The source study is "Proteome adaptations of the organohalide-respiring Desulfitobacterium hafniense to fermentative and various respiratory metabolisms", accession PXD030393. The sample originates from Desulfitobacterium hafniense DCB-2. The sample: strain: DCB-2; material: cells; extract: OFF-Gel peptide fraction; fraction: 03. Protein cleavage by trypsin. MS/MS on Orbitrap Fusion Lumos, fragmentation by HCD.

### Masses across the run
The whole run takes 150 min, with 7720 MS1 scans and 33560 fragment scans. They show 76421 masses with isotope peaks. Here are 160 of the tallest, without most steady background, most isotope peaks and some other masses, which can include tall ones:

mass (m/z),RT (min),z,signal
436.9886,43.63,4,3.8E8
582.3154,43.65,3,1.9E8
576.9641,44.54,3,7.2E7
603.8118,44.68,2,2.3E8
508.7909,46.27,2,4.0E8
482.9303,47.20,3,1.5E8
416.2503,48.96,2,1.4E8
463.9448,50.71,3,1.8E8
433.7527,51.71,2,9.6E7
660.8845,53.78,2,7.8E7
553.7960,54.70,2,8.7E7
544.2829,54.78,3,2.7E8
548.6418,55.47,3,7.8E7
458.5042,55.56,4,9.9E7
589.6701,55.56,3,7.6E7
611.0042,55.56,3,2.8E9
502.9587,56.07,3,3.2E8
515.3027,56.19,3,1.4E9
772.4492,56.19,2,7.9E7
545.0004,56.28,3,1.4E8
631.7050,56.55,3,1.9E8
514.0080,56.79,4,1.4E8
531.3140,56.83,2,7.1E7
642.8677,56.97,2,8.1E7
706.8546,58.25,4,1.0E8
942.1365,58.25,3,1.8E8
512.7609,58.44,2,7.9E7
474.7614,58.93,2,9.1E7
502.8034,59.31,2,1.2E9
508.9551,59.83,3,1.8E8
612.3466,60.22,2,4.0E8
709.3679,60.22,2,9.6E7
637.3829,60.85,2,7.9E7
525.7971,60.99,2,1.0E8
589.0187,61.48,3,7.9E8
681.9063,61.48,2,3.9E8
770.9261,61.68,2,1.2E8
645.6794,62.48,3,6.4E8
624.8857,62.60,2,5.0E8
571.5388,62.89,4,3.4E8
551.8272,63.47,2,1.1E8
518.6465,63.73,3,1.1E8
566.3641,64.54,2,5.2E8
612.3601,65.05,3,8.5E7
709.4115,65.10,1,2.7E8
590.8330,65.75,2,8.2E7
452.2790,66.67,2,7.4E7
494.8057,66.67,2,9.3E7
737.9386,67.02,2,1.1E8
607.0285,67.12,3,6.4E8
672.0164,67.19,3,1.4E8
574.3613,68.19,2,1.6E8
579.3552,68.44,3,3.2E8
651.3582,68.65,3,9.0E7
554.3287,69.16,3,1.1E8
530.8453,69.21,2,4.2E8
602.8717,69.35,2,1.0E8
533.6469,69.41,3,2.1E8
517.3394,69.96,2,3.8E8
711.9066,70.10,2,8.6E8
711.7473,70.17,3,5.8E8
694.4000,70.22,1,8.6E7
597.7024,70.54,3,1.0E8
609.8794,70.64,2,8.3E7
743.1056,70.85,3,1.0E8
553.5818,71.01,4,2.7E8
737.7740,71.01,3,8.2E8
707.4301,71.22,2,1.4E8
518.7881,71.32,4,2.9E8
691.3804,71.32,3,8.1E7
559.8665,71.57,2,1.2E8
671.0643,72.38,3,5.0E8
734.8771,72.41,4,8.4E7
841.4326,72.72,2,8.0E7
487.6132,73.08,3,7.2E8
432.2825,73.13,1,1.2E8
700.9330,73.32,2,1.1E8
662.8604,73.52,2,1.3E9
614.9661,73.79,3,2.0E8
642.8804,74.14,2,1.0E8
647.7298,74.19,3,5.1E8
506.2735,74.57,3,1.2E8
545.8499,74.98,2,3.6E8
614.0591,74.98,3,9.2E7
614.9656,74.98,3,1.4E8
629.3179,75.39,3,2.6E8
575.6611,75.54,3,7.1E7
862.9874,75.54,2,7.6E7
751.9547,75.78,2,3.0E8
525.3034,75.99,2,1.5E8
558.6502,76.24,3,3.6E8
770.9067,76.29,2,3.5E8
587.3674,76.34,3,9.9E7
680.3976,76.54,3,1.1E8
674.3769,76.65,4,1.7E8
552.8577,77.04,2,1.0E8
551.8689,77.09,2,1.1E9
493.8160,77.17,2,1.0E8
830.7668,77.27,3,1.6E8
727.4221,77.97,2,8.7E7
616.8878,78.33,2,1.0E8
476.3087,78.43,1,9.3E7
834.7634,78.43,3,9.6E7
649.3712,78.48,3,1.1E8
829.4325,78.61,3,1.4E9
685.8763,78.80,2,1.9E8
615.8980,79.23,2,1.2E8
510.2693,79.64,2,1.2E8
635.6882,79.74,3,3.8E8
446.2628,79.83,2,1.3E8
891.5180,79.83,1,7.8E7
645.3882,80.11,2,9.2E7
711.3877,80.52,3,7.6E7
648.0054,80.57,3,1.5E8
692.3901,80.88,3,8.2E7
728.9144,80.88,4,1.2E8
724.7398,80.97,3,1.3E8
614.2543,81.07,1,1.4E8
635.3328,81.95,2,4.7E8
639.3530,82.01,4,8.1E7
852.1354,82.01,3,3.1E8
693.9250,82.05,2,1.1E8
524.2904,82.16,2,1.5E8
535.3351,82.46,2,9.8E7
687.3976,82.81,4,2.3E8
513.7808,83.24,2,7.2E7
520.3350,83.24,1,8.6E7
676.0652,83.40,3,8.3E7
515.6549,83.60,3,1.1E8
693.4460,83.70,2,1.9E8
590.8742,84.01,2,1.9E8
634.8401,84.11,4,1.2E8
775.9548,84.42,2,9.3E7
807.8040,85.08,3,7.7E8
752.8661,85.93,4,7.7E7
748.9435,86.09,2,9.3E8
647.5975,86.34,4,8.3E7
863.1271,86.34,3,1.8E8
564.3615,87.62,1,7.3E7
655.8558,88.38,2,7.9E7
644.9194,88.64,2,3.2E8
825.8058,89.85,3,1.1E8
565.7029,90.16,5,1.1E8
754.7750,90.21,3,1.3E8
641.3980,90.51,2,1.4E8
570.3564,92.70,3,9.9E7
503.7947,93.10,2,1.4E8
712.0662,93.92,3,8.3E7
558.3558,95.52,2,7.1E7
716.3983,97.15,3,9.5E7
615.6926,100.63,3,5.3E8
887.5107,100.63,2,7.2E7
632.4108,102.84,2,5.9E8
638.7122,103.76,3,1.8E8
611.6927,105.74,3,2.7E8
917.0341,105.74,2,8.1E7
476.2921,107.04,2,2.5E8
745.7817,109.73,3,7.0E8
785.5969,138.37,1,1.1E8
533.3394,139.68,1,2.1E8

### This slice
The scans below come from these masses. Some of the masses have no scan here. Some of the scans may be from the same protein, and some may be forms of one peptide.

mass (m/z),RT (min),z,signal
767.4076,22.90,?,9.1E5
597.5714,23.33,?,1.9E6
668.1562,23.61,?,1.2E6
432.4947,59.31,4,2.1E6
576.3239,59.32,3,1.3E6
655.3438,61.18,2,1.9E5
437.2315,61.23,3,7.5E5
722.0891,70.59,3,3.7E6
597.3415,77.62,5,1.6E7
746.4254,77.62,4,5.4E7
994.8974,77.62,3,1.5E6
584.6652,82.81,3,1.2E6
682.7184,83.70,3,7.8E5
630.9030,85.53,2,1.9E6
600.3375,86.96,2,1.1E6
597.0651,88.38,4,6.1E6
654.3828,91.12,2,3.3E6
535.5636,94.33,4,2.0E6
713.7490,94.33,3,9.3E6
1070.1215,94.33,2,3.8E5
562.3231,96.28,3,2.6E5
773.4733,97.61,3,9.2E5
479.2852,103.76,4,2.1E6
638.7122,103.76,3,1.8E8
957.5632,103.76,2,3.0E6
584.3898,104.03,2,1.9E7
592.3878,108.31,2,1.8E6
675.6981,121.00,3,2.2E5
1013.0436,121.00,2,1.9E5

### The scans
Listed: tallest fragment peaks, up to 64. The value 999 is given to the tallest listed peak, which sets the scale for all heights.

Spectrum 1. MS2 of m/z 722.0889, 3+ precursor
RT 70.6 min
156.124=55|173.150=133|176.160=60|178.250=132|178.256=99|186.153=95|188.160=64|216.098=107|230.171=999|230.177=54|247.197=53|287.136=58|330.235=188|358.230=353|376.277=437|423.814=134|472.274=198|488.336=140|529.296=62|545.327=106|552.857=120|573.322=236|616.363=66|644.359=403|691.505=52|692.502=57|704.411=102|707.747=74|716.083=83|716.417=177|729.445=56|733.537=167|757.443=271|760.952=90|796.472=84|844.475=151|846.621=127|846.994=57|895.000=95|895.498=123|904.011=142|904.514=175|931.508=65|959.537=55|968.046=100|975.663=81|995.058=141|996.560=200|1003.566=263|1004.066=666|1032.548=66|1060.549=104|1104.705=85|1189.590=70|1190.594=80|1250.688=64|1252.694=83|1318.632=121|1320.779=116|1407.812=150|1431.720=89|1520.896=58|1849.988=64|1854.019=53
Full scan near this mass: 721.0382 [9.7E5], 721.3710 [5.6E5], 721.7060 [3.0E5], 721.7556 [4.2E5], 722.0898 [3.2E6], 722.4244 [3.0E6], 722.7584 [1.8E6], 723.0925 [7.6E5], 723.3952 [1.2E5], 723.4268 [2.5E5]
Best match: [+229.1629]-QNTALSSEEELK[+229.1629]K[+229.1629]
P(correct): 0.99
Alternative assignments: n/a
Source protein: histidine kinase (Dhaf_0197, B8FZI2)
Matched peaks: {"NT internal": 216.098, "cleaved tag": 230.171, "NTA internal": 287.136, "a1+": 330.235, "b1+": 358.230, "y1+": 376.277, "y3++": 423.814, "b2+": 472.274, "y4++": 488.336, "a3+": 545.327, "y5++": 552.857, "b3+": 573.322, "a4+": 616.363, "b4+": 644.359, "y8++": 704.411, "prec-H2O+++": 716.083, "prec-NH3+++": 716.417, "a5+": 729.445, "y2+": 733.537, "b5+": 757.443, "y9++": 760.952, "y10++": 796.472, "b6+": 844.475, "y3+": 846.621, "y11++": 846.994, "b12++": 895.000, "y12-NH3++": 895.498, "y12++": 904.011, "y12++ 13C": 904.514, "b7+": 931.508, "y4+": 975.663, "b8+": 1060.549, "y5+": 1104.705, "b9+": 1189.590, "b9+ 13C": 1190.594, "b10+": 1318.632, "y7+": 1320.779, "y8+": 1407.812, "b11+": 1431.720, "y9+": 1520.896}

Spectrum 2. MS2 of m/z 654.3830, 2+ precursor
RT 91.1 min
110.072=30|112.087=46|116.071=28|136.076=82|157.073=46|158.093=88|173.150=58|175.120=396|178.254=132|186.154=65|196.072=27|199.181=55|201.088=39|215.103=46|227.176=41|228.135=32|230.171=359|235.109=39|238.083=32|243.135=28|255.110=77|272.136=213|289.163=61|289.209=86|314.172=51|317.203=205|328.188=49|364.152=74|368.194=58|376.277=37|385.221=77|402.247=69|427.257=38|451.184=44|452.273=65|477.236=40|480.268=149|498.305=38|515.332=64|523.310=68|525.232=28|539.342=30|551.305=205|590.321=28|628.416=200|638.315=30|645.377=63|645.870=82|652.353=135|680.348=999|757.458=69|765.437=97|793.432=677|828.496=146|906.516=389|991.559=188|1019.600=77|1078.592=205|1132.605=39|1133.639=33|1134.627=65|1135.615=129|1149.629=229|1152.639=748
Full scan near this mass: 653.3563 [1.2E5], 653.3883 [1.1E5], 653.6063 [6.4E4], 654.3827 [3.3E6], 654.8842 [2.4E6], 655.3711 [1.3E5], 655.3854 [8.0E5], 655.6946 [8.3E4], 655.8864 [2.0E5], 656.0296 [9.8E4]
Best match: [+229.1629]-SYAEILLNR
P(correct): 0.99
Alternative assignments: n/a
Source protein: CO-methylating acetyl-CoA synthase (Dhaf_2797, B8FXA2)
Matched peaks: {"imm. R-NH3": 112.087, "imm. Y": 136.076, "y1-NH3+": 158.093, "y1+": 175.120, "IL-CO internal": 199.181, "AE internal": 201.088, "IL internal": 227.176, "LN internal": 228.135, "cleaved tag": 230.171, "YA internal": 235.109, "EI internal": 243.135, "y2-NH3+": 272.136, "y2+": 289.163, "a1+": 289.209, "AEI internal": 314.172, "b1+": 317.203, "YAE internal": 364.152, "y3-NH3+": 385.221, "y3+": 402.247, "AEIL internal": 427.257, "a2+": 452.273, "YAEI internal": 477.236, "b2+": 480.268, "y4-NH3+": 498.305, "y4+": 515.332, "a3+": 523.310, "b3+": 551.305, "y5+": 628.416, "prec-H2O++": 645.377, "prec-NH3++": 645.870, "a4+": 652.353, "b4+": 680.348, "y6+": 757.458, "a5+": 765.437, "b5+": 793.432, "y7+": 828.496, "b6+": 906.516, "y8+": 991.559, "b7+": 1019.600, "b8+": 1133.639}

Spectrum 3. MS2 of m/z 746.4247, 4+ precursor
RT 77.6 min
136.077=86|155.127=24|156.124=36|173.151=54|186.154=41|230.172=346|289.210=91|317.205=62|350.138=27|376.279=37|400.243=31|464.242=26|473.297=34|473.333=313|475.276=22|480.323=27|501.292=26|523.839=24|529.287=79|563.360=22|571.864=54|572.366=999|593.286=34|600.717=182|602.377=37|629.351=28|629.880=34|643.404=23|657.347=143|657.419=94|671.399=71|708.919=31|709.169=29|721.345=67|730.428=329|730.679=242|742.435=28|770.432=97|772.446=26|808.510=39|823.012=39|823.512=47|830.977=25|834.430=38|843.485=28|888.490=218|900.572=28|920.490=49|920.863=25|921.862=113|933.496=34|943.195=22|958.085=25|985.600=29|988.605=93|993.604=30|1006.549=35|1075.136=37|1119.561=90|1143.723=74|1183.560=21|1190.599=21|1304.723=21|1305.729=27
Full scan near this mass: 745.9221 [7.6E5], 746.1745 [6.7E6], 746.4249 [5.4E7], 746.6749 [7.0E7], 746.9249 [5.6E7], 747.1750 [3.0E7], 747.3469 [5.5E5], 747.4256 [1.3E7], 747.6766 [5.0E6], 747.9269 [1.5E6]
Best match: [+229.1629]-SM[+15.9949]EQIYADAIK[+229.1629]DPSK[+229.1629]EPK[+229.1629]
P(correct): 0.99
Alternative assignments: n/a
Source protein: CO-methylating acetyl-CoA synthase (Dhaf_2797, B8FXA2)
Matched peaks: {"imm. Y": 136.077, "cleaved tag": 230.172, "a1+": 289.210, "b1+": 317.205, "YAD internal": 350.138, "y1+": 376.279, "b2-CH4SO+": 400.243, "b2+": 464.242, "K[+229.1629]D internal": 473.297, "y2+": 473.333, "y4++": 480.323, "y5++": 523.839, "b3-CH4SO+": 529.287, "y6-H2O++": 563.360, "y6++": 572.366, "b3+": 593.286, "y10+++": 600.717, "y3+": 602.377, "y7++": 629.880, "b4-CH4SO+": 657.347, "DAIK[+229.1629] internal": 657.419, "PSK[+229.1629]E internal": 671.399, "b4+": 721.345, "prec-CH4SO++++": 730.428, "prec-CH4SO++++ 13C": 730.679, "b5-CH4SO+": 770.432, "y8++": 808.510, "b5+": 834.430, "y10++": 900.572, "b12++": 920.490, "b6-CH4SO+": 933.496, "y11++": 958.085, "y12++": 993.604, "y13++": 1075.136, "b8-CH4SO+": 1119.561, "y6+": 1143.723, "b8+": 1183.560, "b9-CH4SO+": 1190.599}

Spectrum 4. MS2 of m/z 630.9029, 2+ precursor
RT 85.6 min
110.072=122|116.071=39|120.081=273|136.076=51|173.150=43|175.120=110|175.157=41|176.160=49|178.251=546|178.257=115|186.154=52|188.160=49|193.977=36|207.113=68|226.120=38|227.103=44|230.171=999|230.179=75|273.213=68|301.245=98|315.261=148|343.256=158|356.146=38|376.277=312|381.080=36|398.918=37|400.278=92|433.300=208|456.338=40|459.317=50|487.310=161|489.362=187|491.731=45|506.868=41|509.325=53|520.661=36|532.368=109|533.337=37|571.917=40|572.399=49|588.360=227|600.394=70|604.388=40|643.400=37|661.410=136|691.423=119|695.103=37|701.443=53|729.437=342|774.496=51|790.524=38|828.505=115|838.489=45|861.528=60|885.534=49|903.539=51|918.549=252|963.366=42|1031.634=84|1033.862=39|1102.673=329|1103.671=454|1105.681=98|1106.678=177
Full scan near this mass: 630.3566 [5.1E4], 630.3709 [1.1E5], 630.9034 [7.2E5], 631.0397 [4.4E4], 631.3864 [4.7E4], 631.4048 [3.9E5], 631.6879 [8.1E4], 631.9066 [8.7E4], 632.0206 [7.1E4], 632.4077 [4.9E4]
Best match: [+229.1629]-LGSLEVGK[+229.1629]
P(correct): 0.99
Alternative assignments: n/a
Source protein: Amidohydrolase (Dhaf_1389, B8G2C7)
Matched peaks: {"cleaved tag": 230.171, "a1+": 315.261, "b1+": 343.256, "y1+": 376.277, "b2+": 400.278, "y2+": 433.300, "a3+": 459.317, "b3+": 487.310, "y3+": 532.368, "a4+": 572.399, "b4+": 600.394, "y4-H2O+": 643.400, "y4+": 661.410, "a5+": 701.443, "b5+": 729.437, "y5+": 774.496, "b6+": 828.505, "y6+": 861.528, "b7+": 885.534, "y7+": 918.549}

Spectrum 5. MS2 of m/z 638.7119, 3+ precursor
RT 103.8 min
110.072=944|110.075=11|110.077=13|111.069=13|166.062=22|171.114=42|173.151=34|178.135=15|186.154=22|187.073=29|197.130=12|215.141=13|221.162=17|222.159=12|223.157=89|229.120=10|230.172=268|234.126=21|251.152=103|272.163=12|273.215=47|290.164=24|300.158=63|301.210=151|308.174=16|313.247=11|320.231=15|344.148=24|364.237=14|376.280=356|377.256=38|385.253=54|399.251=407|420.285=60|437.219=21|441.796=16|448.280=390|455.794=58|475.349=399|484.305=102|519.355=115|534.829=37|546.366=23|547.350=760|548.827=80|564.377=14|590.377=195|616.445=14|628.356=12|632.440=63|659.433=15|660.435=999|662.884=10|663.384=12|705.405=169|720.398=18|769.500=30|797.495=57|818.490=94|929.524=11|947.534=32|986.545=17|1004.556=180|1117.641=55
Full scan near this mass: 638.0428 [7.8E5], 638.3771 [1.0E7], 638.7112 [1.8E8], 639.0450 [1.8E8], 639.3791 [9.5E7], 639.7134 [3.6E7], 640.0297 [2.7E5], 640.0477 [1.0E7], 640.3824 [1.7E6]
Best match: [+229.1629]-AFVLHLGELDDVK[+229.1629]
P(correct): 0.99
Alternative assignments: n/a
Source protein: CO-methylating acetyl-CoA synthase (Dhaf_2797, B8FXA2)
Matched peaks: {"imm. H": 110.072, "LG internal": 171.114, "GE internal": 187.073, "LH-CO internal": 223.157, "LD internal": 229.120, "cleaved tag": 230.172, "LH internal": 251.152, "a1+": 273.215, "LGE internal": 300.158, "b1+": 301.210, "HLG internal": 308.174, "LDD internal": 344.148, "LHL internal": 364.237, "y1+": 376.280, "b5++": 399.251, "a2+": 420.285, "HLGE internal": 437.219, "b2+": 448.280, "b6++": 455.794, "y2+": 475.349, "b7++": 484.305, "a3+": 519.355, "b3+": 547.350, "b8++": 548.827, "y3+": 590.377, "a4+": 632.440, "b4+": 660.435, "b10++": 662.884, "b10++ 13C": 663.384, "y4+": 705.405, "b11++": 720.398, "a5+": 769.500, "b5+": 797.495, "y5+": 818.490, "y6-H2O+": 929.524, "y6+": 947.534, "y7-H2O+": 986.545, "y7+": 1004.556, "y8+": 1117.641}

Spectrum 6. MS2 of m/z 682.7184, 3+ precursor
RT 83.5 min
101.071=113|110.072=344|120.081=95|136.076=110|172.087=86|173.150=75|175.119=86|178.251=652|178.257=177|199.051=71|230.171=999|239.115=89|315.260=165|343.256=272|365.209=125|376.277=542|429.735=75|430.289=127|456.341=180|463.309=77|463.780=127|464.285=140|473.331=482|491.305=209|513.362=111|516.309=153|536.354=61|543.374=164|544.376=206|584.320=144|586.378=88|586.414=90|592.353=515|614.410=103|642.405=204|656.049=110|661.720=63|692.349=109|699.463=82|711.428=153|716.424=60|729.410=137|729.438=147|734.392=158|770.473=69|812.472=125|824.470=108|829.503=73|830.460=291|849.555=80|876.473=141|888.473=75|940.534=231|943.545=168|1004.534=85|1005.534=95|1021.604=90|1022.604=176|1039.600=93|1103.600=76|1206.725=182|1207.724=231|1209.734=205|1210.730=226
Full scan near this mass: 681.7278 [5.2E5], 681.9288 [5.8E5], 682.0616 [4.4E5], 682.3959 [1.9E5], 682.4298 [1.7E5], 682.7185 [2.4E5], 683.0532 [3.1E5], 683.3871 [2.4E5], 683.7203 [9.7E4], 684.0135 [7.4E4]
Best match: [+229.1629]-LLGESM[+15.9949]QVLTHTDK[+229.1629]
P(correct): 0.99
Alternative assignments: n/a
Source protein: Threonine synthase (Dhaf_3053, B8G015)
Matched peaks: {"imm. Q": 101.071, "imm. H": 110.072, "cleaved tag": 230.171, "a1+": 315.260, "b1+": 343.256, "y4++": 365.209, "y1+": 376.277, "b2+": 456.341, "y2+": 491.305, "b3+": 513.362, "y3+": 592.353, "a4+": 614.410, "b4+": 642.405, "b5-H2O+": 711.428, "y4+": 729.410, "b5+": 729.438, "b6-CH4SO+": 812.472, "y5+": 830.460, "b6+": 876.473, "b7-CH4SO+": 940.534, "y6+": 943.545, "b7+": 1004.534, "b7+ 13C": 1005.534, "b8-CH4SO+": 1039.600, "b8+": 1103.600}

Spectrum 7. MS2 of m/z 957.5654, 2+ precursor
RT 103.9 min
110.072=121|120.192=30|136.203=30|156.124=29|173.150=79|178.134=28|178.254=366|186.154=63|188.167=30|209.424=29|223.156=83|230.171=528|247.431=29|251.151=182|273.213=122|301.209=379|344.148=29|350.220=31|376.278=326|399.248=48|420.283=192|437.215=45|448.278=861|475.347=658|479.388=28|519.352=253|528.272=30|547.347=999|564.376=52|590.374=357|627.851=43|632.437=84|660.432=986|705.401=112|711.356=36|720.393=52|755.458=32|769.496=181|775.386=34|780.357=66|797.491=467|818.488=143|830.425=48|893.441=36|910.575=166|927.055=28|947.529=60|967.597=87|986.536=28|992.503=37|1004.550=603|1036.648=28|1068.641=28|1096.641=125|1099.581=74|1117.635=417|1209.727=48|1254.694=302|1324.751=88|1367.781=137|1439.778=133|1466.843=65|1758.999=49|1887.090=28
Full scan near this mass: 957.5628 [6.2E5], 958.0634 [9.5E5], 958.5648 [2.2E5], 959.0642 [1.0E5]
The same neutral mass as scan 5, at another charge and at about the same time. Recurring here: scan 5's y1+, y2+, y3+, y4+, y5+, y6+, y7+ and y8+.
Best match: [+229.1629]-AFVLHLGELDDVK[+229.1629]
P(correct): 0.99
Alternative assignments: n/a
Source protein: CO-methylating acetyl-CoA synthase (Dhaf_2797, B8FXA2)
Matched peaks: {"imm. H": 110.072, "LH-CO internal": 223.156, "cleaved tag": 230.171, "LH internal": 251.151, "a1+": 273.213, "b1+": 301.209, "LDD internal": 344.148, "VLH internal": 350.220, "y1+": 376.278, "a2+": 420.283, "HLGE internal": 437.215, "b2+": 448.278, "y2+": 475.347, "a3+": 519.352, "b3+": 547.347, "y3+": 590.374, "y9++": 627.851, "a4+": 632.437, "b4+": 660.432, "y4+": 705.401, "b11++": 720.393, "a5+": 769.496, "b5+": 797.491, "y5+": 818.488, "b6+": 910.575, "y6+": 947.529, "b7+": 967.597, "y7-H2O+": 986.536, "y7+": 1004.550, "a8+": 1068.641, "b8+": 1096.641, "y8+": 1117.635, "b9+": 1209.727, "y9+": 1254.694, "b10+": 1324.751, "y10+": 1367.781, "b11+": 1439.778, "y11+": 1466.843}

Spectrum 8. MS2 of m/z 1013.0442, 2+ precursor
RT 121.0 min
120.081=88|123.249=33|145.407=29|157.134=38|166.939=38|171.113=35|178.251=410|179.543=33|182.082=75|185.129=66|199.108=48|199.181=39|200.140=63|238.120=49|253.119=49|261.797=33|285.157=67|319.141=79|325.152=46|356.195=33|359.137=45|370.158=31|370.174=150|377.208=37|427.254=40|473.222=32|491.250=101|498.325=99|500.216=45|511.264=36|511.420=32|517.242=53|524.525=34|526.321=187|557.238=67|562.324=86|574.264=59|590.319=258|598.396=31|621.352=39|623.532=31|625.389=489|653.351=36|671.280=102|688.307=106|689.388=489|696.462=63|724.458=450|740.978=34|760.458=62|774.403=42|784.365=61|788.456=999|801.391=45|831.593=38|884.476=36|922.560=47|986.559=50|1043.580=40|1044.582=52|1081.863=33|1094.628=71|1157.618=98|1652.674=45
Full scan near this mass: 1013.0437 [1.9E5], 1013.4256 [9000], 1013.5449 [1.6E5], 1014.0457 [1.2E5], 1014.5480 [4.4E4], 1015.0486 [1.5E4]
Best match: [+229.1629]-M[+15.9949]NVVVPTGNFGNILAAY
P(correct): 0.99
Alternative assignments: n/a
Source protein: Threonine synthase (Dhaf_3053, B8G015)
Matched peaks: {"imm. F": 120.081, "y1+": 182.082, "y2+": 253.119, "GNI internal": 285.157, "GNF internal": 319.141, "PTGN internal": 370.174, "b1+": 377.208, "b2-CH4SO+": 427.254, "b2+": 491.250, "PTGNF internal": 517.242, "b3-CH4SO+": 526.321, "a3+": 562.324, "PTGNFG internal": 574.264, "b3+": 590.319, "b4-CH4SO+": 625.389, "b4+": 689.388, "b5-CH4SO+": 724.458, "a5+": 760.458, "b5+": 788.456, "b7-CH4SO+": 922.560, "b7+": 986.559, "b8+": 1043.580, "b8+ 13C": 1044.582, "b9+": 1157.618}

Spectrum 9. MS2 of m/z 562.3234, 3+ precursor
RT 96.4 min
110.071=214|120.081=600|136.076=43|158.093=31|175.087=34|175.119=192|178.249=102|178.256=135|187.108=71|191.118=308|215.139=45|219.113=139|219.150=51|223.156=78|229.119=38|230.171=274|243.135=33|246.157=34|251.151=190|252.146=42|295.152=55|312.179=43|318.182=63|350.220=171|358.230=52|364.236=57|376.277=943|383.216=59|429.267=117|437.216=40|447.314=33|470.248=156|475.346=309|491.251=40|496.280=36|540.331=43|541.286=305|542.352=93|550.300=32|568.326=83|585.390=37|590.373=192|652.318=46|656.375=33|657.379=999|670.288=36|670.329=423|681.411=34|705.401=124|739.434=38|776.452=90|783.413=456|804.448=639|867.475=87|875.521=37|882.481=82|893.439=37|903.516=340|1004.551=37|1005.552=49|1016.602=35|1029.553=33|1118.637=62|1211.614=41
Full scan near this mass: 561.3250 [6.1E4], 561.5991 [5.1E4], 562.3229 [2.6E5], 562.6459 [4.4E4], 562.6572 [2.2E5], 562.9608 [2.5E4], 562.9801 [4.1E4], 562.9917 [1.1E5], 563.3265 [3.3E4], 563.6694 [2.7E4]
Against scan 5, this peptide measures about 229.17 Da lighter. Recurring here: scan 5's y1+, y2+, y3+, y4+ and y7+. Shifted by that mass: scan 5's b2+ to 219.113, b3+ to 318.182, b5+ to 568.326.
Best match: AFVLHLGELDDVK[+229.1629]
P(correct): 0.99
Alternative assignments: n/a
Source protein: CO-methylating acetyl-CoA synthase (Dhaf_2797, B8FXA2)
Matched peaks: {"imm. H": 110.071, "imm. F": 120.081, "a2+": 191.118, "b2+": 219.113, "cleaved tag": 230.171, "b3+": 318.182, "VLH internal": 350.220, "LHL internal": 364.236, "y1+": 376.277, "HLGE internal": 437.216, "y2+": 475.346, "a5+": 540.331, "b5+": 568.326, "y3+": 590.373, "b6+": 681.411, "y4+": 705.401, "b8+": 867.475, "y7+": 1004.551}

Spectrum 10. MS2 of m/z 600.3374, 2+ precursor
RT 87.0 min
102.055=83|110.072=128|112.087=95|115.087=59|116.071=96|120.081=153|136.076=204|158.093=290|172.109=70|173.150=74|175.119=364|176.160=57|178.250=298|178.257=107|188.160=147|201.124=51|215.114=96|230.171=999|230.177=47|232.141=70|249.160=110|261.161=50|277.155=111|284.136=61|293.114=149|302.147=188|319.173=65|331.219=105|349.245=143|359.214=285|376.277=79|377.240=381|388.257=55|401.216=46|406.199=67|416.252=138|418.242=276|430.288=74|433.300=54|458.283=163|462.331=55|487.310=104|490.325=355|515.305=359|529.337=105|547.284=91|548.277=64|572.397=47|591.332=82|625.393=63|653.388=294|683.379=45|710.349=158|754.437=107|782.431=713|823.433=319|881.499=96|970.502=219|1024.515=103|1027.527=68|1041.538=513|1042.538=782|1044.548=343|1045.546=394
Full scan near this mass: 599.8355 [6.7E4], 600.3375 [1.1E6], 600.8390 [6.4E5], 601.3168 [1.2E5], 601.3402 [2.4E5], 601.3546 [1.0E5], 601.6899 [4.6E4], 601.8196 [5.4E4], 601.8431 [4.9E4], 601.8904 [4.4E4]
Best match: [+229.1629]-FLYEVSGR
P(correct): 0.99
Alternative assignments: n/a
Source protein: Threonine synthase (Dhaf_3053, B8G015)
Matched peaks: {"imm. E": 102.055, "imm. R-NH3": 112.087, "imm. F": 120.081, "imm. Y": 136.076, "y1-NH3+": 158.093, "y1+": 175.119, "y2-NH3+": 215.114, "cleaved tag": 230.171, "y2+": 232.141, "y3-NH3+": 302.147, "y3+": 319.173, "a1+": 349.245, "b1+": 377.240, "y4-NH3+": 401.216, "LYE internal": 406.199, "y4+": 418.242, "a2+": 462.331, "b2+": 490.325, "y5+": 547.284, "prec-H2O++": 591.332, "a3+": 625.393, "b3+": 653.388, "y6+": 710.349, "a4+": 754.437, "b4+": 782.431, "y7+": 823.433, "b5+": 881.499}

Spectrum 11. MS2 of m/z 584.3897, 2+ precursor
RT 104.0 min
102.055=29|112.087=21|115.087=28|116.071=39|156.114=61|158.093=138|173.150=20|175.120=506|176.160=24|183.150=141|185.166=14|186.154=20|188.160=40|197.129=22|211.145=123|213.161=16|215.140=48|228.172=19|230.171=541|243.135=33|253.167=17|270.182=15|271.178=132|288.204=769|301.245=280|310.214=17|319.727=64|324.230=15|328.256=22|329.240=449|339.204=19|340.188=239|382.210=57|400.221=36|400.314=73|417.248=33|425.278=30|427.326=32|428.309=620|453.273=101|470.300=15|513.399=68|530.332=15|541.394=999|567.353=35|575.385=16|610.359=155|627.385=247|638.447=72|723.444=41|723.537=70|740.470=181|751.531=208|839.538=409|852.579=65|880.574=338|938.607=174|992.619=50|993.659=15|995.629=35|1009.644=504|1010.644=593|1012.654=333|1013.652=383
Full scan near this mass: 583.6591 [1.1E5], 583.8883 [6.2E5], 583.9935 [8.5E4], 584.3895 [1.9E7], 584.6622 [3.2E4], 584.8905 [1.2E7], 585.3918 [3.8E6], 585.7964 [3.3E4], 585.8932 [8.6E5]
Best match: [+229.1629]-VVLPIELR
P(correct): 0.99
Alternative assignments: n/a
Source protein: Transcriptional regulator, AbrB family (Dhaf_0065, B8FY29)
Matched peaks: {"imm. E": 102.055, "imm. R-NH3": 112.087, "y1-NH3+": 158.093, "y1+": 175.120, "LP-CO internal": 183.150, "VL-CO internal": 185.166, "LP internal": 211.145, "VL internal": 213.161, "IE-CO internal": 215.140, "cleaved tag": 230.171, "IE internal": 243.135, "y2-NH3+": 271.178, "y2+": 288.204, "a1+": 301.245, "VLP internal": 310.214, "LPI internal": 324.230, "b1+": 329.240, "PIE internal": 340.188, "y3-NH3+": 400.221, "a2+": 400.314, "y3+": 417.248, "b2+": 428.309, "LPIE internal": 453.273, "a3+": 513.399, "y4+": 530.332, "b3+": 541.394, "prec-H2O++": 575.385, "y5-NH3+": 610.359, "y5+": 627.385, "b4+": 638.447, "y6-NH3+": 723.444, "a5+": 723.537, "y6+": 740.470, "b5+": 751.531, "y7+": 839.538, "a6+": 852.579, "b6+": 880.574, "b7+": 993.659}

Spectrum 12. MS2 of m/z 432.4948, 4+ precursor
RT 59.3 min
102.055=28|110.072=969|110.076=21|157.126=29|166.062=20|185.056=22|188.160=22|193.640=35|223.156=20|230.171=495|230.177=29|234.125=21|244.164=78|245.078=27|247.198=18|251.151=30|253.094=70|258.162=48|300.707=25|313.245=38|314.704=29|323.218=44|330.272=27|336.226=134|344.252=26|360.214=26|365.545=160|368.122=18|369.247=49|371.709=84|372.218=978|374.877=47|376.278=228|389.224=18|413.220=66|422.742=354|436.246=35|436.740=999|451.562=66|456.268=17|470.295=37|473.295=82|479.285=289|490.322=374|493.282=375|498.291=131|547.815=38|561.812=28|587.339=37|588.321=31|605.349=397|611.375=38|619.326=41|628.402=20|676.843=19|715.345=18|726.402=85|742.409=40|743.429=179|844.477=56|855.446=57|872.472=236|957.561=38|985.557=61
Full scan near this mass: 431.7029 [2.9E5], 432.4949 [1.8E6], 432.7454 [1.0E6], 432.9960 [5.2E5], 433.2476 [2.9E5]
Best match: [+229.1629]-RELDELHDNK[+229.1629]
P(correct): 0.99
Alternative assignments: n/a
Source protein: Isoprenyl transferase (Dhaf_3705, B8FRG1)
Matched peaks: {"imm. E": 102.055, "imm. H": 110.072, "b1++": 193.640, "LH-CO internal": 223.156, "cleaved tag": 230.171, "DE internal": 245.078, "LH internal": 251.151, "HD internal": 253.094, "b2++": 258.162, "b3++": 314.704, "y4++": 371.709, "b4++": 372.218, "b7+++": 374.877, "y1+": 376.278, "b8+++": 413.220, "b5++": 436.740, "y2-NH3+": 473.295, "y2+": 490.322, "b6++": 493.282, "b2-NH3+": 498.291, "b7++": 561.812, "y3-H2O+": 587.339, "y3-NH3+": 588.321, "y3+": 605.349, "b3-NH3+": 611.375, "b8++": 619.326, "b3+": 628.402, "b4-NH3+": 726.402, "y4+": 742.409, "b4+": 743.429, "a5+": 844.477, "b5-NH3+": 855.446, "b5+": 872.472, "a6+": 957.561, "b6+": 985.557}

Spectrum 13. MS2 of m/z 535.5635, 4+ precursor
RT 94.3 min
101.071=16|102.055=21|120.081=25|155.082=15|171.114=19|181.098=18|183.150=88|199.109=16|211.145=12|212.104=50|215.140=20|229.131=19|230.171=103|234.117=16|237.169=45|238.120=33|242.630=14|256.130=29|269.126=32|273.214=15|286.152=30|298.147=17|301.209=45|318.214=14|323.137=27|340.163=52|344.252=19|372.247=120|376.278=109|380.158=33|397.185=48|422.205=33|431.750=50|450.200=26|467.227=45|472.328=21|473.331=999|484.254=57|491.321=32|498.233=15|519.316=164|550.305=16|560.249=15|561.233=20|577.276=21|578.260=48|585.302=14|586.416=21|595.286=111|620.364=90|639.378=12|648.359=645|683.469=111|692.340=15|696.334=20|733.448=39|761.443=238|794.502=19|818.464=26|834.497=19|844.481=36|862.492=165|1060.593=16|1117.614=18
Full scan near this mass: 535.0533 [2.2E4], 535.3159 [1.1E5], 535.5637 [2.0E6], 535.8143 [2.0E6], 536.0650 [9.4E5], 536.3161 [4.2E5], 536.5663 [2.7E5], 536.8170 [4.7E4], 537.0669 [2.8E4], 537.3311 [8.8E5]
Best match: [+229.1629]-AAFEITPTGPNQPIPK[+229.1629]
P(correct): 0.99
Alternative assignments: n/a
Source protein: CO-methylating acetyl-CoA synthase (Dhaf_2797, B8FXA2)
Matched peaks: {"imm. Q": 101.071, "imm. E": 102.055, "imm. F": 120.081, "GP internal": 155.082, "TP-CO internal": 171.114, "TP-H2O internal": 181.098, "PI-CO internal": 183.150, "TP internal": 199.109, "PI internal": 211.145, "PN internal": 212.104, "IT internal": 215.140, "cleaved tag": 230.171, "y2++": 237.169, "PTG-H2O internal": 238.120, "PTG internal": 256.130, "GPN internal": 269.126, "a1+": 273.214, "b1+": 301.209, "PNQ internal": 340.163, "a2+": 344.252, "b2+": 372.247, "y1+": 376.278, "GPNQ internal": 397.185, "PTGPN internal": 467.227, "y2+": 473.331, "a3+": 491.321, "b3+": 519.316, "PNQPI internal": 550.305, "y3+": 586.416, "PTGPNQ internal": 595.286, "a4+": 620.364, "y10++": 639.378, "b4+": 648.359, "y4+": 683.469, "a5+": 733.448, "b5+": 761.443, "y5-NH3+": 794.502, "a6+": 834.497, "b6-H2O+": 844.481, "b6+": 862.492, "b8+": 1060.593, "b9+": 1117.614}

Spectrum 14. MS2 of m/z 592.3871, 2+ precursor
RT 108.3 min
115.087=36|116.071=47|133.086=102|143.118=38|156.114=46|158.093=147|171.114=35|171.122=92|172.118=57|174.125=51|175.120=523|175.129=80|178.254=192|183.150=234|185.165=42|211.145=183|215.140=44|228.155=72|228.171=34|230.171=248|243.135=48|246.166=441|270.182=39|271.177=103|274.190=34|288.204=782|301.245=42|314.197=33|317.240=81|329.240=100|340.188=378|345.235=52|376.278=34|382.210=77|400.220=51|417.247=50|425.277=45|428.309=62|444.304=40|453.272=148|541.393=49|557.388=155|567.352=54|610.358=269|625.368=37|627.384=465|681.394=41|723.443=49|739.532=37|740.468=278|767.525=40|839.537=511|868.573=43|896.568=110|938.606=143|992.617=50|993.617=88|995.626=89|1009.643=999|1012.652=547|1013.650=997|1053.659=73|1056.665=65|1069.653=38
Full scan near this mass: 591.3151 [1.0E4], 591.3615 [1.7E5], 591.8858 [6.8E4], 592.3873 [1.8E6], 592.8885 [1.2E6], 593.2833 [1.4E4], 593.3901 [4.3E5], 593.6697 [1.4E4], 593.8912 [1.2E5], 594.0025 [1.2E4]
Best match: none found

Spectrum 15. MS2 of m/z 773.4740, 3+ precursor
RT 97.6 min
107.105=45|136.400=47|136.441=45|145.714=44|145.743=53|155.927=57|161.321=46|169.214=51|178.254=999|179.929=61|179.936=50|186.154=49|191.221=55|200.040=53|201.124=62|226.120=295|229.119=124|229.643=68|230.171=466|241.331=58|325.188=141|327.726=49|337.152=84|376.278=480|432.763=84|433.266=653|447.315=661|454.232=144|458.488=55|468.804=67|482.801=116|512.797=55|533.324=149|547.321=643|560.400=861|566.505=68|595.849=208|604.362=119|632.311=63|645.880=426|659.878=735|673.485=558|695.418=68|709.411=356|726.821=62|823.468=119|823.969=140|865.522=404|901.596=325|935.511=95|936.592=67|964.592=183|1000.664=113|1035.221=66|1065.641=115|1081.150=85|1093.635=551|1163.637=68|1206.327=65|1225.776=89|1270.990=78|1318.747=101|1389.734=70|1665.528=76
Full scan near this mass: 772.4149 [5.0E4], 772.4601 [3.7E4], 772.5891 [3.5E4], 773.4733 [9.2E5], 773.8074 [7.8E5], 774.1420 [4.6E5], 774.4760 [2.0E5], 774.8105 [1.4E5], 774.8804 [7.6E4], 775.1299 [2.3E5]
Best match: [+229.1629]-YK[+229.1629]DVEPQVQ[+0.9840]VILAK[+229.1629]
P(correct): 0.98
Alternative assignments: n/a
Source protein: Formiminotransferase-cyclodeaminase (Dhaf_3495, B8FQ52)
Matched peaks: {"VE-CO internal": 201.124, "PQ internal": 226.120, "VE internal": 229.119, "cleaved tag": 230.171, "PQV internal": 325.188, "y1+": 376.278, "b3++": 433.266, "y2+": 447.315, "VEPQ internal": 454.232, "b4++": 482.801, "b5++": 547.321, "y3+": 560.400, "b6++": 595.849, "b7++": 659.878, "y4+": 673.485, "b8++": 709.411, "b10++": 823.468, "b10++ 13C": 823.969, "b3+": 865.522, "y6+": 901.596, "a4+": 936.592, "b4+": 964.592, "y7+": 1000.664, "a5+": 1065.641, "b5+": 1093.635, "y9+": 1225.776, "b7+": 1318.747}

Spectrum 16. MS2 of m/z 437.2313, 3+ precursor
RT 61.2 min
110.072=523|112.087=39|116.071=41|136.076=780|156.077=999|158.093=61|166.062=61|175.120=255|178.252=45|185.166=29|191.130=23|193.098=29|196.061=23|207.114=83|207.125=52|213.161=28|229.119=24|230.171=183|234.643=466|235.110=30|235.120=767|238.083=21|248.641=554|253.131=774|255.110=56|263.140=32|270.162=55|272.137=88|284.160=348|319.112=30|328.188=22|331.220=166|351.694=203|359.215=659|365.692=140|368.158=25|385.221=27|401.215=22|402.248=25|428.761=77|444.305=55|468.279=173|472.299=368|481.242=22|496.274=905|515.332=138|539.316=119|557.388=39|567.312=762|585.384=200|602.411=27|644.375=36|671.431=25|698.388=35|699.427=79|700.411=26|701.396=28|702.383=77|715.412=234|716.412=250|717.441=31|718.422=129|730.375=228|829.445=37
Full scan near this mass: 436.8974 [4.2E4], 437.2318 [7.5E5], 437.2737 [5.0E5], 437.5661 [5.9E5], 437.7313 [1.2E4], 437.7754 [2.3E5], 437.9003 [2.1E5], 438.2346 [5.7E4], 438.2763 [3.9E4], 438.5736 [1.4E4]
Best match: [+229.1629]-EHAYVLDPH
P(correct): 0.99
Alternative assignments: n/a
Source protein: Threonine synthase (Dhaf_3053, B8G015)
Matched peaks: {"imm. H": 110.072, "imm. Y": 136.076, "y1+": 156.077, "VL-CO internal": 185.166, "AY-CO internal": 207.114, "VL internal": 213.161, "LD internal": 229.119, "cleaved tag": 230.171, "AY internal": 235.110, "y2-H2O+": 235.120, "b2++": 248.641, "y2+": 253.131, "YV internal": 263.140, "b3++": 284.160, "VLD internal": 328.188, "a1+": 331.220, "b1+": 359.215, "b4++": 365.692, "y3+": 368.158, "a2+": 468.279, "y4+": 481.242, "b2+": 496.274, "a3+": 539.316, "b3+": 567.312, "a4+": 702.383, "b4+": 730.375, "b5+": 829.445}

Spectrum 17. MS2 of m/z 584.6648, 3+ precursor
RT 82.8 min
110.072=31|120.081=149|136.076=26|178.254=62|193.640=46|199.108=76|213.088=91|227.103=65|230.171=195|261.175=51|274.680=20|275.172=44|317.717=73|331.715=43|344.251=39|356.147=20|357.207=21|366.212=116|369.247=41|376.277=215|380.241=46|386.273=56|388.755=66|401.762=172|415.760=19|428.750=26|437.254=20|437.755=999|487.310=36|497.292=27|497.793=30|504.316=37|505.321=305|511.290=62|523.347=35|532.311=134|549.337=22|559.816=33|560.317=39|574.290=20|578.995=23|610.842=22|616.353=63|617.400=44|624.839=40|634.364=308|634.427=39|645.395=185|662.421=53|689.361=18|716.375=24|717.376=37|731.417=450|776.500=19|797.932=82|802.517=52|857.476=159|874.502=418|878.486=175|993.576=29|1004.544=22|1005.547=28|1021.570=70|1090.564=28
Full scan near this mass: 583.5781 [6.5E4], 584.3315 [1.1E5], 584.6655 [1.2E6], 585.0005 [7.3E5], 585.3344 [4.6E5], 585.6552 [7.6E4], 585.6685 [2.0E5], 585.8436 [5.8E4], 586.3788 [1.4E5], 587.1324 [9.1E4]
Best match: [+229.1629]-RYLPDFPEEK[+229.1629]
P(correct): 0.99
Alternative assignments: n/a
Source protein: Threonine synthase (Dhaf_3053, B8G015)
Matched peaks: {"imm. F": 120.081, "imm. Y": 136.076, "b1++": 193.640, "PE-CO internal": 199.108, "PD internal": 213.088, "PE internal": 227.103, "cleaved tag": 230.171, "b2++": 275.172, "b3++": 331.715, "PEE internal": 356.147, "y4-H2O++": 357.207, "y4++": 366.212, "y1+": 376.277, "b4++": 380.241, "b1+": 386.273, "b5-H2O++": 428.750, "b5++": 437.755, "y2-H2O+": 487.310, "y2+": 505.321, "b6++": 511.290, "b2-NH3+": 532.311, "b2+": 549.337, "b7++": 559.816, "b7++ 13C": 560.317, "prec-NH3+++": 578.995, "y3-H2O+": 616.353, "y3+": 634.364, "a3+": 634.427, "b3-NH3+": 645.395, "b3+": 662.421, "y4+": 731.417, "b5-NH3+": 857.476, "b5+": 874.502, "y5+": 878.486, "a6+": 993.576, "b6-NH3+": 1004.544, "b6-NH3+ 13C": 1005.547, "b6+": 1021.570, "y7+": 1090.564}

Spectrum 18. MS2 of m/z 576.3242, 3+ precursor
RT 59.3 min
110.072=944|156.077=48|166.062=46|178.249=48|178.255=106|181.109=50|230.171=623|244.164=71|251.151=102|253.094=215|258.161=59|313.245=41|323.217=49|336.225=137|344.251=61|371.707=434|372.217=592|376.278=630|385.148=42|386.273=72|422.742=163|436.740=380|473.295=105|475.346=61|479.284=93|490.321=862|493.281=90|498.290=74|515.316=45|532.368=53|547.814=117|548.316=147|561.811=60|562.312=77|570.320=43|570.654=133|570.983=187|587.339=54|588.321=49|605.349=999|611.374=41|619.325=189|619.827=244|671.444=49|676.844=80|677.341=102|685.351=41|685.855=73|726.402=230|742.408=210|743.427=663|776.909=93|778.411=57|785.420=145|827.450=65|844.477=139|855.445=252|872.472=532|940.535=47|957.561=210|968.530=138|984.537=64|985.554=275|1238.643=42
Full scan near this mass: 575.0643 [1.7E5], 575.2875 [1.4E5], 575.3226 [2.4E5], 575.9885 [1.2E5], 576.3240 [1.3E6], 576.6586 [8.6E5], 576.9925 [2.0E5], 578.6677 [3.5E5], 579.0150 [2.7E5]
The same neutral mass as scan 12, at another charge and at about the same time. The peaks in common include scan 12's b6++, b7++, b8++, y1+, y2+, y3+, y4+ and y4++.
Best match: [+229.1629]-RELDELHDNK[+229.1629]
P(correct): 0.99
Alternative assignments: n/a
Source protein: Isoprenyl transferase (Dhaf_3705, B8FRG1)
Matched peaks: {"imm. H": 110.072, "cleaved tag": 230.171, "LH internal": 251.151, "HD internal": 253.094, "b2++": 258.161, "y4++": 371.707, "b4++": 372.217, "y1+": 376.278, "b1+": 386.273, "b5++": 436.740, "y2-NH3+": 473.295, "y2+": 490.321, "b6++": 493.281, "b2-NH3+": 498.290, "b2+": 515.316, "b7++": 561.811, "b7++ 13C": 562.312, "prec-H2O+++": 570.320, "prec-NH3+++": 570.654, "prec-NH3+++ 13C": 570.983, "y3-H2O+": 587.339, "y3-NH3+": 588.321, "y3+": 605.349, "b3-NH3+": 611.374, "b8++": 619.325, "b8++ 13C": 619.827, "b4-NH3+": 726.402, "y4+": 742.408, "b4+": 743.427, "a5+": 844.477, "b5-NH3+": 855.445, "b5+": 872.472, "a6+": 957.561, "b6-NH3+": 968.530, "y6+": 984.537, "b6+": 985.554}

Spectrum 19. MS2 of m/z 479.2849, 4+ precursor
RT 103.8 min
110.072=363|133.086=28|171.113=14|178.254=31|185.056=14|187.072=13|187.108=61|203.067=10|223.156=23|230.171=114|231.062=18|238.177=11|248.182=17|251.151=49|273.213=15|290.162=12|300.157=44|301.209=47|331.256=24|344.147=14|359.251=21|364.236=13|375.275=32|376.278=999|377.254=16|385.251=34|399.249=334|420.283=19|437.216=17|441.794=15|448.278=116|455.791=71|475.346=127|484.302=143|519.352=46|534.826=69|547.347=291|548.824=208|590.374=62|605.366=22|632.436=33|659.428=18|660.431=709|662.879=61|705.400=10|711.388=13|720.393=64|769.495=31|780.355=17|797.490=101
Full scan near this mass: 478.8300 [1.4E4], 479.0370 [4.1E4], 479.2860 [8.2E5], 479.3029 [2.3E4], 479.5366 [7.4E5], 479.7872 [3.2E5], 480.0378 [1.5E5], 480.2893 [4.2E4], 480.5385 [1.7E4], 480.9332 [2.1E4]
Same neutral mass as scan 5, at another charge and at about the same time. Recurring here: that scan's b7++, b8++, b10++, b11++, y1+, y2+, y3+ and y4+.
Best match: [+229.1629]-AFVLHLGELDDVK[+229.1629]
P(correct): 0.99
Alternative assignments: n/a
Source protein: CO-methylating acetyl-CoA synthase (Dhaf_2797, B8FXA2)
Matched peaks: {"imm. H": 110.072, "LG internal": 171.113, "GE internal": 187.072, "DD-CO internal": 203.067, "LH-CO internal": 223.156, "cleaved tag": 230.171, "DD internal": 231.062, "y2++": 238.177, "LH internal": 251.151, "a1+": 273.213, "LGE internal": 300.157, "b1+": 301.209, "LDD internal": 344.147, "y1-NH3+": 359.251, "LHL internal": 364.236, "y1+": 376.278, "b5++": 399.249, "a2+": 420.283, "HLGE internal": 437.216, "b2+": 448.278, "b6++": 455.791, "y2+": 475.346, "b7++": 484.302, "a3+": 519.352, "b3+": 547.347, "b8++": 548.824, "y3+": 590.374, "b9++": 605.366, "a4+": 632.436, "b4+": 660.431, "b10++": 662.879, "y4+": 705.400, "b11-H2O++": 711.388, "b11++": 720.393, "a5+": 769.495, "b5+": 797.490}

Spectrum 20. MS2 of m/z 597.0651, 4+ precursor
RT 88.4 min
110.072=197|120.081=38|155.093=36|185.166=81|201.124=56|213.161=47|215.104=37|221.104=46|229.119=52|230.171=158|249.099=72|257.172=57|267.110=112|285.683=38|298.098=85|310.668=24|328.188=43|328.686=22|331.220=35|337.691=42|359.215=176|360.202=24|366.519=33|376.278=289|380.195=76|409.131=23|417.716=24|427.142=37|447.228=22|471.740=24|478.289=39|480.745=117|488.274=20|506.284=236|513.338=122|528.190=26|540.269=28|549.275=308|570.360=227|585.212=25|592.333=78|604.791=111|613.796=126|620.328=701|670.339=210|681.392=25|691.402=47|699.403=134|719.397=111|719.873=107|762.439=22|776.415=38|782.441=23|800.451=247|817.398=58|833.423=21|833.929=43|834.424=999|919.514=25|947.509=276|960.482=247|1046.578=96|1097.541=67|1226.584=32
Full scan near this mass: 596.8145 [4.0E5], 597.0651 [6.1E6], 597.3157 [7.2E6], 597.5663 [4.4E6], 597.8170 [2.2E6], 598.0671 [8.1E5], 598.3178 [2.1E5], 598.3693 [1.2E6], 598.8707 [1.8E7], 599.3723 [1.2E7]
Best match: [+229.1629]-EFNVDLVIEHC[+57.0215]TEGHK[+229.1629]
P(correct): 0.99
Alternative assignments: n/a
Source protein: Amidohydrolase (Dhaf_1389, B8G2C7)
Matched peaks: {"imm. H": 110.072, "imm. F": 120.081, "LV-CO internal": 185.166, "DL-CO internal": 201.124, "LV internal": 213.161, "VD internal": 215.104, "DL internal": 229.119, "cleaved tag": 230.171, "EH-H2O internal": 249.099, "y2++": 257.172, "EH internal": 267.110, "y3++": 285.683, "HC[+57.0215] internal": 298.098, "VDL internal": 328.188, "a1+": 331.220, "b1+": 359.215, "y7+++": 366.519, "y1+": 376.278, "IEH internal": 380.195, "EHC[+57.0215]-H2O internal": 409.131, "EHC[+57.0215] internal": 427.142, "y9+++": 447.228, "y6-H2O++": 471.740, "a2+": 478.289, "y6++": 480.745, "b2-H2O+": 488.274, "b2+": 506.284, "y2+": 513.338, "EHC[+57.0215]T internal": 528.190, "y7-H2O++": 540.269, "y7++": 549.275, "y3+": 570.360, "a3+": 592.333, "y8-H2O++": 604.791, "y8++": 613.796, "b3+": 620.328, "y9++": 670.339, "y4-H2O+": 681.392, "a4+": 691.402, "y4+": 699.403, "b4+": 719.397, "y10++": 719.873, "y11++": 776.415, "y5-H2O+": 782.441, "y5+": 800.451, "b5-NH3+": 817.398, "y12++": 833.929, "b5+": 834.424, "a6+": 919.514, "b6+": 947.509, "y6+": 960.482, "b7+": 1046.578, "y7+": 1097.541, "y8+": 1226.584}

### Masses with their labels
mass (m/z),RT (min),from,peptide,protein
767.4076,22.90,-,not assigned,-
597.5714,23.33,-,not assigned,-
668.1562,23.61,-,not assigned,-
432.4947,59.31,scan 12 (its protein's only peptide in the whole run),[+229.1629]-RELDELHDNK[+229.1629],Isoprenyl transferase (B8FRG1) (rests on one peptide)
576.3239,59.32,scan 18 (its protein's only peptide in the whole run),[+229.1629]-RELDELHDNK[+229.1629],Isoprenyl transferase (B8FRG1) (rests on one peptide)
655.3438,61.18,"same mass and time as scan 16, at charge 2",[+229.1629]-EHAYVLDPH,Threonine synthase (B8G015)
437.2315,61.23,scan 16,[+229.1629]-EHAYVLDPH,Threonine synthase (B8G015)
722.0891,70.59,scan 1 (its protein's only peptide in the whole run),[+229.1629]-QNTALSSEEELK[+229.1629]K[+229.1629],histidine kinase (B8FZI2) (rests on one peptide)
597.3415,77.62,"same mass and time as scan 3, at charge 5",[+229.1629]-SM[+15.9949]EQIYADAIK[+229.1629]DPSK[+229.1629]EPK[+229.1629],CO-methylating acetyl-CoA synthase (B8FXA2)
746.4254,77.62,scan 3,[+229.1629]-SM[+15.9949]EQIYADAIK[+229.1629]DPSK[+229.1629]EPK[+229.1629],CO-methylating acetyl-CoA synthase (B8FXA2)
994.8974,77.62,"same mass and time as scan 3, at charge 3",[+229.1629]-SM[+15.9949]EQIYADAIK[+229.1629]DPSK[+229.1629]EPK[+229.1629],CO-methylating acetyl-CoA synthase (B8FXA2)
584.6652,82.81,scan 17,[+229.1629]-RYLPDFPEEK[+229.1629],Threonine synthase (B8G015)
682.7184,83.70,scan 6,[+229.1629]-LLGESM[+15.9949]QVLTHTDK[+229.1629],Threonine synthase (B8G015)
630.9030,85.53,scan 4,[+229.1629]-LGSLEVGK[+229.1629],Amidohydrolase (B8G2C7)
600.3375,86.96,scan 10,[+229.1629]-FLYEVSGR,Threonine synthase (B8G015)
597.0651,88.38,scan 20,[+229.1629]-EFNVDLVIEHC[+57.0215]TEGHK[+229.1629],Amidohydrolase (B8G2C7)
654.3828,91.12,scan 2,[+229.1629]-SYAEILLNR,CO-methylating acetyl-CoA synthase (B8FXA2)
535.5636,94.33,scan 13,[+229.1629]-AAFEITPTGPNQPIPK[+229.1629],CO-methylating acetyl-CoA synthase (B8FXA2)
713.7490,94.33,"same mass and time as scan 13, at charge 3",[+229.1629]-AAFEITPTGPNQPIPK[+229.1629],CO-methylating acetyl-CoA synthase (B8FXA2)
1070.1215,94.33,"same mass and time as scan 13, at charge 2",[+229.1629]-AAFEITPTGPNQPIPK[+229.1629],CO-methylating acetyl-CoA synthase (B8FXA2)
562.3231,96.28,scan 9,AFVLHLGELDDVK[+229.1629],CO-methylating acetyl-CoA synthase (B8FXA2)
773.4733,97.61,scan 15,[+229.1629]-YK[+229.1629]DVEPQVQ[+0.9840]VILAK[+229.1629],Formiminotransferase-cyclodeaminase (B8FQ52)
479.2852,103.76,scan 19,[+229.1629]-AFVLHLGELDDVK[+229.1629],CO-methylating acetyl-CoA synthase (B8FXA2)
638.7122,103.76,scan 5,[+229.1629]-AFVLHLGELDDVK[+229.1629],CO-methylating acetyl-CoA synthase (B8FXA2)
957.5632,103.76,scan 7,[+229.1629]-AFVLHLGELDDVK[+229.1629],CO-methylating acetyl-CoA synthase (B8FXA2)
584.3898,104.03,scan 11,[+229.1629]-VVLPIELR,"Transcriptional regulator, AbrB family (B8FY29)"
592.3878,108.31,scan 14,not assigned,-
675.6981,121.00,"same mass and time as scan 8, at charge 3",[+229.1629]-M[+15.9949]NVVVPTGNFGNILAAY,Threonine synthase (B8G015)
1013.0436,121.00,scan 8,[+229.1629]-M[+15.9949]NVVVPTGNFGNILAAY,Threonine synthase (B8G015)

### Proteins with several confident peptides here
- Scans 2, 3, 5, 7, 9, 13 and 19: 4 peptides of CO-methylating acetyl-CoA synthase (Dhaf_2797, B8FXA2). These scans cover residues 2-19, 34-42, 247-259 and 535-550 of its 726 residues.
- Scans 4 and 20: 2 peptides of Amidohydrolase (Dhaf_1389, B8G2C7). These scans cover residues 244-259 and 352-359 of its 389 residues.
- Scans 6, 8, 10, 16 and 17: 5 peptides of Threonine synthase (Dhaf_3053, B8G015). These scans cover residues 58-67, 118-131, 256-272, 328-335 and 387-395 of its 494 residues.